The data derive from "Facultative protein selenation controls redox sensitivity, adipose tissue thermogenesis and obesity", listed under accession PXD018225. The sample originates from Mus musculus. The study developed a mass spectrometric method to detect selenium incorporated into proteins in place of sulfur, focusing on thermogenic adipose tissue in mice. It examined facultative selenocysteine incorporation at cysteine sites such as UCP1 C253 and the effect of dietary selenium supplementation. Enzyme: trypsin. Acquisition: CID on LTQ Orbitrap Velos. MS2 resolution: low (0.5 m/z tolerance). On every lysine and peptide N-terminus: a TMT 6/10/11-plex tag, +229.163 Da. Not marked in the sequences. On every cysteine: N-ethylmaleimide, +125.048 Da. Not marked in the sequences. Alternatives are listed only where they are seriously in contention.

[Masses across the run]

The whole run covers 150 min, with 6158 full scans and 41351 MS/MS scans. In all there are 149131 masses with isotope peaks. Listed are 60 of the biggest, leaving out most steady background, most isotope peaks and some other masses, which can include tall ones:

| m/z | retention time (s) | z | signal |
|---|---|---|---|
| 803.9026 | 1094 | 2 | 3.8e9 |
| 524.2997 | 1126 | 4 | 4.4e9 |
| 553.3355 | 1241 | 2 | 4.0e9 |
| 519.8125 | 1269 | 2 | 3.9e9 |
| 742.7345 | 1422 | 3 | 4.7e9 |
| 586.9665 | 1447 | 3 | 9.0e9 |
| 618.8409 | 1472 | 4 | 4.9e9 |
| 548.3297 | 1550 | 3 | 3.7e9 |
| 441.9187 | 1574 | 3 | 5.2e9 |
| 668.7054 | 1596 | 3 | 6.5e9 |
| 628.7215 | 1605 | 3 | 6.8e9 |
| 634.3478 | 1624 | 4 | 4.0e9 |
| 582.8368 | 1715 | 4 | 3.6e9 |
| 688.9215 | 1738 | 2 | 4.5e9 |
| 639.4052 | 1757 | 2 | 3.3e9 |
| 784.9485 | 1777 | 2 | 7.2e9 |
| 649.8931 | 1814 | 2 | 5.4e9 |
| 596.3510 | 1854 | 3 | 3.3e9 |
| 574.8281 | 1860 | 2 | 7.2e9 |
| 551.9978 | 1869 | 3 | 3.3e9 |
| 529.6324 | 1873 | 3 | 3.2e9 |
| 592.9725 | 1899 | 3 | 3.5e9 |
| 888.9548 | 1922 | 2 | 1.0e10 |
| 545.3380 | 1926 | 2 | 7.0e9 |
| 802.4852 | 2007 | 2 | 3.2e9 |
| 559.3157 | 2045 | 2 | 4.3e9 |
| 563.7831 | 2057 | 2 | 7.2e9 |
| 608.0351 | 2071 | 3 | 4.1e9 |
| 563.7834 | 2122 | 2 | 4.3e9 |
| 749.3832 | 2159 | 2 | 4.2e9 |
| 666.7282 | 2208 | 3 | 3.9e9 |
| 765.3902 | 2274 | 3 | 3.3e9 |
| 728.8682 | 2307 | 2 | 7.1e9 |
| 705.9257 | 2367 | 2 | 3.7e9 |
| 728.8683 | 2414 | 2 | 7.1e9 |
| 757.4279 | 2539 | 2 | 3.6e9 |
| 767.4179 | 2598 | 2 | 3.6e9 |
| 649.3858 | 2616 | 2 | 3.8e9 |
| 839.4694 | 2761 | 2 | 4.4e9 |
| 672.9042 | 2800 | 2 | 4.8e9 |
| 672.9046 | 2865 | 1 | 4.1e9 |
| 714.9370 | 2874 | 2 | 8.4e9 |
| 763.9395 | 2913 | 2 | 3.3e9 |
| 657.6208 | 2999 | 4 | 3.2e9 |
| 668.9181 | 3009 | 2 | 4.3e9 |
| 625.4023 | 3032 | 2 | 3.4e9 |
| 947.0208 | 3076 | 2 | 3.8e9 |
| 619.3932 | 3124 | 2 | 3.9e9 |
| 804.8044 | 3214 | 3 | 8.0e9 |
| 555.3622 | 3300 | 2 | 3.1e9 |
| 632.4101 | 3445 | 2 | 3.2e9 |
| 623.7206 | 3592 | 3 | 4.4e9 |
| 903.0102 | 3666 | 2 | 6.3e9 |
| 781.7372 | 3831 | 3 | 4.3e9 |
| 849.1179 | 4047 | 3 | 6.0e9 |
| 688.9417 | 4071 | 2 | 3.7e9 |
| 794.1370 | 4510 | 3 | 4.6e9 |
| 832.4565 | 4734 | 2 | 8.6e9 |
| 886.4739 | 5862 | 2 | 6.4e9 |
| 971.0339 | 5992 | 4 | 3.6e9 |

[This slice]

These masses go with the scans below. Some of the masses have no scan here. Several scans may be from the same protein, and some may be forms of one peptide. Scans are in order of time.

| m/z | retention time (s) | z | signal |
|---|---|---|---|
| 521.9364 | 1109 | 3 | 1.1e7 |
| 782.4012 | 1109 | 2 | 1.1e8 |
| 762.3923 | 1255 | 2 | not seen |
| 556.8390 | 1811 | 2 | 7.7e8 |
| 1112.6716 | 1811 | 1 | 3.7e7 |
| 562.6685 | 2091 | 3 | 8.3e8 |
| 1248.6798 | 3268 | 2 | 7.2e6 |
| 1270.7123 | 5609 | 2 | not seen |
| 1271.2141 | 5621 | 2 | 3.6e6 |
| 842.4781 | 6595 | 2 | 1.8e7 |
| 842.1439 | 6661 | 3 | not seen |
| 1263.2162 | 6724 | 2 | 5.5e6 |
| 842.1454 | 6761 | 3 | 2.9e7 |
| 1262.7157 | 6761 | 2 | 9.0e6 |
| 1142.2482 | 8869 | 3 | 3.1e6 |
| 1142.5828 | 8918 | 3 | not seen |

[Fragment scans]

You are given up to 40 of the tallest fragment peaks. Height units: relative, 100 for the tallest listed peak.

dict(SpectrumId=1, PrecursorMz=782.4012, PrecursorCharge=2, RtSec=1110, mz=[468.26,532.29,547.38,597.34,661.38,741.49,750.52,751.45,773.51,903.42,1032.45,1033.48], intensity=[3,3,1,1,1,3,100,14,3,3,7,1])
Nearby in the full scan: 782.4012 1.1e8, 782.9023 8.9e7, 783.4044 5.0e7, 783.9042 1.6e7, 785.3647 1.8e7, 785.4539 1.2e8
Suggested sequence: STELNEEPLM(ox)R
Certainty: fairly confident
Other candidates: none
Marked peaks: 1032.45 b7, 903.42 b6, 773.51 prec-H2O++, 532.29 y4, 661.38 y5, 547.38 b3, 1033.48 b7 isotope

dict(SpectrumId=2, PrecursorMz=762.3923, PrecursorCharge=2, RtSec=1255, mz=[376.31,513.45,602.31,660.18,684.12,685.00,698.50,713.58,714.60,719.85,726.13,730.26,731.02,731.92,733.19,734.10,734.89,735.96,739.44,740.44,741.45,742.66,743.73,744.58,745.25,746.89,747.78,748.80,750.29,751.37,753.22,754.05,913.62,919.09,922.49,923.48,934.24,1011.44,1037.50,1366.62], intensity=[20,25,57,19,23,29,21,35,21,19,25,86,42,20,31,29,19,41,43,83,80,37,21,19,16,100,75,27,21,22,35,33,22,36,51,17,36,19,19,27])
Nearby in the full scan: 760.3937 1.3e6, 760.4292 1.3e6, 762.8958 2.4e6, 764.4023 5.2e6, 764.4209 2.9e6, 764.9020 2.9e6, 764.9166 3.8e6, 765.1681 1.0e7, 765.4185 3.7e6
Suggested sequence: QEDMMFHK
Certainty: confident
Other candidates: none
Marked peaks: 602.31 b3, 922.49 y5, 753.22 prec-H2O++, 733.19 b4, 513.45 y2, 376.31 y1, 1011.44 b6, 660.18 y3, 1037.50 y6, 923.48 y5 isotope

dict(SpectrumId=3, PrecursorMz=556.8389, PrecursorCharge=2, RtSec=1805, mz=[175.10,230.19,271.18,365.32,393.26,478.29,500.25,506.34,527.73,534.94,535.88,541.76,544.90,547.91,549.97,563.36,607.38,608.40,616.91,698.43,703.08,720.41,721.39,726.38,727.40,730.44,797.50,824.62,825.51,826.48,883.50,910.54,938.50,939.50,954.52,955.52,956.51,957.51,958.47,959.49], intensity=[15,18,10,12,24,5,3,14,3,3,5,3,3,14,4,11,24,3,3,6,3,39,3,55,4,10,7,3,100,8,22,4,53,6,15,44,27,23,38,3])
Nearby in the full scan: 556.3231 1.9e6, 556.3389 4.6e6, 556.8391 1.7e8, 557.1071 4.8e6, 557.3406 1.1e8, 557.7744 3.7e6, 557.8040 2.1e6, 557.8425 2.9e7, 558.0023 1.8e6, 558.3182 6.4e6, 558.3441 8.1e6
Suggested sequence: YIGYVIR
Certainty: confident
Other candidates: none
Marked peaks: 825.51 b5, 726.38 b4, 938.50 b6, 720.41 y6, 393.26 b1, 607.38 y5, 175.10 y1, 506.34 b2, 547.91 prec-H2O++, 365.32 a1, 563.36 b3, 271.18 y2-NH3, 826.48 b5 isotope, 797.50 a5, 698.43 a4, 939.50 b6 isotope, 478.29 a2, 910.54 a6, 727.40 b4 isotope, 721.39 y6 isotope, 608.40 y5 isotope

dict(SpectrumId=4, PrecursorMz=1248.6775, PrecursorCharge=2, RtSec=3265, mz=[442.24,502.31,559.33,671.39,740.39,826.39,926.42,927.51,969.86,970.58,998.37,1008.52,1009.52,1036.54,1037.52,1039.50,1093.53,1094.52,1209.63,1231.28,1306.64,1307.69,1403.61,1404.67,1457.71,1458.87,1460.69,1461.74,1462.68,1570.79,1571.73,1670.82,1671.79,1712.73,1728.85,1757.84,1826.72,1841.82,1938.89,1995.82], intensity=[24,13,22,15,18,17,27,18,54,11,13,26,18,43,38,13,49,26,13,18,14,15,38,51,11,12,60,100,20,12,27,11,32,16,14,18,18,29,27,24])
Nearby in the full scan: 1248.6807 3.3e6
Suggested sequence: GSQGPP(ox)GPIGPPGLIGEQGIP(ox)GPR
Certainty: doubtful
Other candidates: none
Marked peaks: 1460.69 y15, 969.86 y20++, 1093.53 b10, 1036.54 b9, 1403.61 y14, 926.42 y9, 1094.52 b10 isotope, 1008.52 a9, 442.24 y4, 559.33 b4, 927.51 y9 isotope, 740.39 y7, 826.39 b7, 1306.64 y13, 502.31 b3, 998.37 y21++, 1039.50 y10, 1209.63 y12, 1458.87 b14 isotope, 1570.79 b15, 1670.82 y17, 1457.71 b14

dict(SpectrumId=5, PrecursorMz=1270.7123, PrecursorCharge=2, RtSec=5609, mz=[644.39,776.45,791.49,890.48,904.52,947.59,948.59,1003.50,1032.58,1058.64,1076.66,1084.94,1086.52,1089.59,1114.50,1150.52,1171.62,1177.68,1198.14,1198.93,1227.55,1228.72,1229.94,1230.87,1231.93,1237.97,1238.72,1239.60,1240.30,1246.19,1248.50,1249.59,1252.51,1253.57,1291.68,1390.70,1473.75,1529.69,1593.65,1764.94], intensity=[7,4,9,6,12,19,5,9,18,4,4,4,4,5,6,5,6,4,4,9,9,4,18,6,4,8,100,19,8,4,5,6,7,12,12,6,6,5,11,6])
Suggested sequence: ASSSTINLM(ox)VNTEPLFLTK
Certainty: fairly confident
Other candidates: none
Marked peaks: 947.59 y6, 1291.68 y9, 1593.65 b13, 1003.50 b8, 1249.59 b10, 890.48 b7, 1764.94 y13, 1390.70 y10, 1150.52 b9, 948.59 y6 isotope, 776.45 b6, 1058.64 y7-H2O, 1177.68 y8, 1076.66 y7

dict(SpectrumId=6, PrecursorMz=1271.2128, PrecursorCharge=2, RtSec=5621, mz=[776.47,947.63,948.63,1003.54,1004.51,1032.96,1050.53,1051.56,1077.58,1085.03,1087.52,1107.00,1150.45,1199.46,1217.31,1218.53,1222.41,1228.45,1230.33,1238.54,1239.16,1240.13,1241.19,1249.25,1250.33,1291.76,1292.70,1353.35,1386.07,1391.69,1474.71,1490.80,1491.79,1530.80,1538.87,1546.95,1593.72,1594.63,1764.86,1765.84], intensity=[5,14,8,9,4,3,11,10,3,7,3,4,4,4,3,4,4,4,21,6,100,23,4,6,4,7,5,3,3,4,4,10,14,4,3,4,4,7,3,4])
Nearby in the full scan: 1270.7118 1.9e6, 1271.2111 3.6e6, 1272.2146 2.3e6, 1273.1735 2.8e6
Suggested sequence: ASSSTINLM(ox)VNTEPLFLTK as its M+1 isotope
Certainty: leaning
Other candidates: ASSSTINLM(ox)VN(deam)TEPLFLTK, doubtful
The 1 Da shift has two readings: isotope or deamidation.
Marked peaks for the leading candidate: 947.63 y6, 1003.54 b8, 948.63 y6 isotope, 1291.76 y9, 776.47 b6, 1292.70 y9 isotope, 1004.51 b8 isotope, 1765.84 y13 isotope, 1593.72 b13, 1764.86 y13

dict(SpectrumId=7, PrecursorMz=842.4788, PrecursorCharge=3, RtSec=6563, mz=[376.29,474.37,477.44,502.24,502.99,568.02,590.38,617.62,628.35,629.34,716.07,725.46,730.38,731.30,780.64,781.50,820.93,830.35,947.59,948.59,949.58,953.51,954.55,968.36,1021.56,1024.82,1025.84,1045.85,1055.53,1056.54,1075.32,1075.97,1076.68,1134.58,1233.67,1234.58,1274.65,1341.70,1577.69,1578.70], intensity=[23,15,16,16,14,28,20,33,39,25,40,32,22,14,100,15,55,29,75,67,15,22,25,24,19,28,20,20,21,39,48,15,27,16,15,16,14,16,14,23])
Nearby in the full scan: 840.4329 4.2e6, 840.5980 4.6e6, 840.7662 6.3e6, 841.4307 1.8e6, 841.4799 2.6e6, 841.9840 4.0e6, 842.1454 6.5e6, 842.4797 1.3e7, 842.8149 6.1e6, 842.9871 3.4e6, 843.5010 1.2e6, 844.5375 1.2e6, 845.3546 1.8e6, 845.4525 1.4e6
Suggested sequence: ASSSTINLMVNTEPLFLTK as its M+1 isotope
Certainty: fairly confident
Other candidates: none
Marked peaks: 780.64 b13-H2O++, 947.59 y6, 1075.32 b18++, 716.07 b12-H2O++, 617.62 b10++, 568.02 b9++, 1024.82 b17++, 1076.68 y7, 968.36 b16++, 376.29 y1, 590.38 y3, 477.44 y2, 1134.58 b9, 1233.67 b10, 474.37 y6++, 1577.69 b13, 1274.65 y9-NH3

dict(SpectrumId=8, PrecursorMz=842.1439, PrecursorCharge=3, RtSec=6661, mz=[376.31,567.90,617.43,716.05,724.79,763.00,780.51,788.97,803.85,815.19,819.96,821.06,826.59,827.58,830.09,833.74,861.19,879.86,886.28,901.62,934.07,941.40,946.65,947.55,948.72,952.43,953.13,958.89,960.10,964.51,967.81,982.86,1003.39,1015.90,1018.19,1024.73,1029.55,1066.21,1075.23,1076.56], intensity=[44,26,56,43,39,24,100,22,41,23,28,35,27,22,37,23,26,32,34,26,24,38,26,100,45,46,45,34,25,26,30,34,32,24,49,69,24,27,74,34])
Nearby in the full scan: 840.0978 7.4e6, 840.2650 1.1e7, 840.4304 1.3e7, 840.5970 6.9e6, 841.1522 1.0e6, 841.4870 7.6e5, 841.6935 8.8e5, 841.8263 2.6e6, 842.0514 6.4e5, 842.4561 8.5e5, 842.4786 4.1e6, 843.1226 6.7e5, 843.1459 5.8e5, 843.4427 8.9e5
Relative to scan 5, this peptide measures about 16.00 Da lighter. Shared peaks include that scan's b8, y6 and y7.
Suggested sequence: ASSSTINLMVNTEPLFLTK
Certainty: tentative
Other candidates: none
Marked peaks: 780.51 b13-H2O++, 947.55 y6, 1075.23 b18++, 1024.73 b17++, 617.43 b10++, 948.72 y6 isotope, 376.31 y1, 716.05 b12-H2O++, 724.79 b12++, 1076.56 y7, 1003.39 b8, 967.81 b16++, 1066.21 b18-H2O++, 567.90 b9++

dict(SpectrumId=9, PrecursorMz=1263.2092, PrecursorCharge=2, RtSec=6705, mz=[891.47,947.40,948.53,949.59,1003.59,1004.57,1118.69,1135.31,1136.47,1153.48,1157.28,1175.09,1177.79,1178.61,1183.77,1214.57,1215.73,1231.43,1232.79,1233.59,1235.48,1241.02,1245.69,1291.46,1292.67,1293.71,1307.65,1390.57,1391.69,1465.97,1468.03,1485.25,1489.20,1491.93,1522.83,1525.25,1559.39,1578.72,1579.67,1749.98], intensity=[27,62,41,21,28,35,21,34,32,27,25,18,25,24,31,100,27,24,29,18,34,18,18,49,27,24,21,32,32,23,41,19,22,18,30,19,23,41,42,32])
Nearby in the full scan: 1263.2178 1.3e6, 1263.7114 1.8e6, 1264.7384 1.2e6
Suggested sequence: ASSSTINLMVN(deam)TEPLFLTK
Certainty: tentative
Other candidates: ASSSTIN(deam)LMVNTEPLFLTK, doubtful
These differ only in where the modification sits.
Marked peaks for the leading candidate: 947.40 y6, 1579.67 b13 isotope, 948.53 y6 isotope, 1578.72 b13, 1749.98 y13, 1391.69 y10, 1522.83 y11, 1003.59 b8, 1177.79 y8

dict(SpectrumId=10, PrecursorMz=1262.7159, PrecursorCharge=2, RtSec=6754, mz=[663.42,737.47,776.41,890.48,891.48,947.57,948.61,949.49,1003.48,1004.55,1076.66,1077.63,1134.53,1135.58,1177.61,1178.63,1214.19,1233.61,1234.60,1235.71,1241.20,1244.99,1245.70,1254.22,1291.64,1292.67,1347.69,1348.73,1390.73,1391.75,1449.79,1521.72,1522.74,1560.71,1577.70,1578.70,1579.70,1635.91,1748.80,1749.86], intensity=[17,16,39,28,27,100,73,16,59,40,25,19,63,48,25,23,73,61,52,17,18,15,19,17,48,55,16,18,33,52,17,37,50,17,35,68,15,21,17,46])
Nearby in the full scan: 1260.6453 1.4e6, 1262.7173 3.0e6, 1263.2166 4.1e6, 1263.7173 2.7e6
Compared with scan 5, this peptide measures about 15.99 Da lighter. Recurring here: that scan's b6, b7, b8, y6, y7, y8, y9 and y10. Moved by the same mass: scan 5's b9 to 1134.53, b10 to 1233.61, b13 to 1577.70, y13 to 1748.80.
Suggested sequence: ASSSTINLMVNTEPLFLTK
Certainty: confident
Other candidates: none
Marked peaks: 947.57 y6, 948.61 y6 isotope, 1134.53 b9, 1233.61 b10, 1003.48 b8, 1234.60 b10 isotope, 1291.64 y9, 1135.58 b9 isotope, 1004.55 b8 isotope, 776.41 b6, 1521.72 y11, 1577.70 b13, 1390.73 y10, 890.48 b7, 1076.66 y7, 1177.61 y8, 1178.63 y8 isotope, 1077.63 y7 isotope, 663.42 b5, 1560.71 b13-NH3, 1748.80 y13, 737.47 y4, 1347.69 b11

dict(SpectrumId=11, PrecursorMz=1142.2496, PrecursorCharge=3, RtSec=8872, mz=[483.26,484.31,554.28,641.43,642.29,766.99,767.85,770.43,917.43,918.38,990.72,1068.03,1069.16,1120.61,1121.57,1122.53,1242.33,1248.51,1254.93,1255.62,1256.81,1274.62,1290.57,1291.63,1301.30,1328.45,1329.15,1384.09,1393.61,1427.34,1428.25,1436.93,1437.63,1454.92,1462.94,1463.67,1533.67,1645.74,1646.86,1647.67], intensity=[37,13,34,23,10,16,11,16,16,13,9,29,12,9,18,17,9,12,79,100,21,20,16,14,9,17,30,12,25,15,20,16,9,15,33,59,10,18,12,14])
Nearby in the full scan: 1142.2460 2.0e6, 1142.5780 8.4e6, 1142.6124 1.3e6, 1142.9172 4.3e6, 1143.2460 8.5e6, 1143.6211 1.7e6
Suggested sequence: MTQLQGTMGLGNAIEYTIENIFESAPNPR
Certainty: fairly confident
Other candidates: none
Marked peaks: 1255.62 y11-H2O, 1254.93 b21++, 483.26 y4, 554.28 y5, 1462.94 b25-H2O++, 1068.03 y19++, 641.43 y6, 1256.81 y11-H2O isotope, 1645.74 b14, 1328.45 b22++, 1290.57 b10, 770.43 y7, 917.43 y8, 766.99 b13++, 1427.34 b24-H2O++, 1291.63 b10 isotope, 484.31 y4 isotope, 1646.86 b14 isotope, 642.29 y6 isotope, 1120.61 b8

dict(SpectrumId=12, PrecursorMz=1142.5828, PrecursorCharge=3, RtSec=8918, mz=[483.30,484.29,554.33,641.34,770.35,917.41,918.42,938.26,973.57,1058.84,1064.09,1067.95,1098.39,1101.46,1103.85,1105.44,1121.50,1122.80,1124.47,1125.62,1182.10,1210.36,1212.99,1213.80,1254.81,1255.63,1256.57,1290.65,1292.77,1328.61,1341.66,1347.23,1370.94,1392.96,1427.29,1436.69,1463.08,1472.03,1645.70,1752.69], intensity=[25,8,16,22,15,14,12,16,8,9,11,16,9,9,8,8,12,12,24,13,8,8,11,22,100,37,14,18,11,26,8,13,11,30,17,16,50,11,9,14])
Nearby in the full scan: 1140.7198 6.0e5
Suggested sequence: MTQLQGTMGLGNAIEYTIENIFESAPNPR as its M+1 isotope
Certainty: fairly confident
Other candidates: none
Marked peaks: 1254.81 b21++, 1463.08 b25-H2O++, 1392.96 b23++, 1328.61 b22++, 483.30 y4, 1124.47 y20++, 641.34 y6, 1290.65 b10, 1427.29 b24-H2O++, 554.33 y5, 1436.69 b24++, 770.35 y7, 917.41 y8, 1472.03 b25++, 1645.70 b14, 973.57 y17-H2O++, 484.29 y4 isotope, 1210.36 y22-NH3++

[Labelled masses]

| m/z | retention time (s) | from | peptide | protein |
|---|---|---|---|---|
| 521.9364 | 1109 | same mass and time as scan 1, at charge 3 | STELNEEPLM(ox)R | Col6a3 |
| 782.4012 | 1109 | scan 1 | STELNEEPLM(ox)R | Col6a3 |
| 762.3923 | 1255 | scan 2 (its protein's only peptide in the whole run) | QEDMMFHK | Adcy5 (rests on one peptide) |
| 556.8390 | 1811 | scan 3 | YIGYVIR | Col6a3 |
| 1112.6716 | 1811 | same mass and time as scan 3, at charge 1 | YIGYVIR | Col6a3 |
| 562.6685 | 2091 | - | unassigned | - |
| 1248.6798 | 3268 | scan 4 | GSQGPP(ox)GPIGPPGLIGEQGIP(ox)GPR (only a guess) | Col6a3, if the peptide is right |
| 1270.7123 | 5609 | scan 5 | ASSSTINLM(ox)VNTEPLFLTK | Col6a3 |
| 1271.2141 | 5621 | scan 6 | ASSSTINLM(ox)VNTEPLFLTK as its M+1 isotope (uncertain) | Col6a3, if the peptide is right |
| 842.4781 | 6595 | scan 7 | ASSSTINLMVNTEPLFLTK as its M+1 isotope | Col6a3 |
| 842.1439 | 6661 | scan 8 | ASSSTINLMVNTEPLFLTK (uncertain) | Col6a3, if the peptide is right |
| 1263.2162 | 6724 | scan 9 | ASSSTINLMVN(deam)TEPLFLTK (only a guess) | Col6a3, if the peptide is right |
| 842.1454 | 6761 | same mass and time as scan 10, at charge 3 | ASSSTINLMVNTEPLFLTK | Col6a3 |
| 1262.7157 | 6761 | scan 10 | ASSSTINLMVNTEPLFLTK | Col6a3 |
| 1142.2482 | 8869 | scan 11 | MTQLQGTMGLGNAIEYTIENIFESAPNPR | Col6a3 |
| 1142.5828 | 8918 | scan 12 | MTQLQGTMGLGNAIEYTIENIFESAPNPR as its M+1 isotope | Col6a3 |

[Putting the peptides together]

- Scans 1, 3, 5, 7, 10, 11 and 12: 4 peptides of Collagen alpha-3(VI) chain (Col6a3, E9PWQ3). These scans cover residues 2638-2644, 2703-2731, 2798-2808 and 3206-3224 of its 3284 residues. Scans 4, 6, 8 and 9 may belong here too.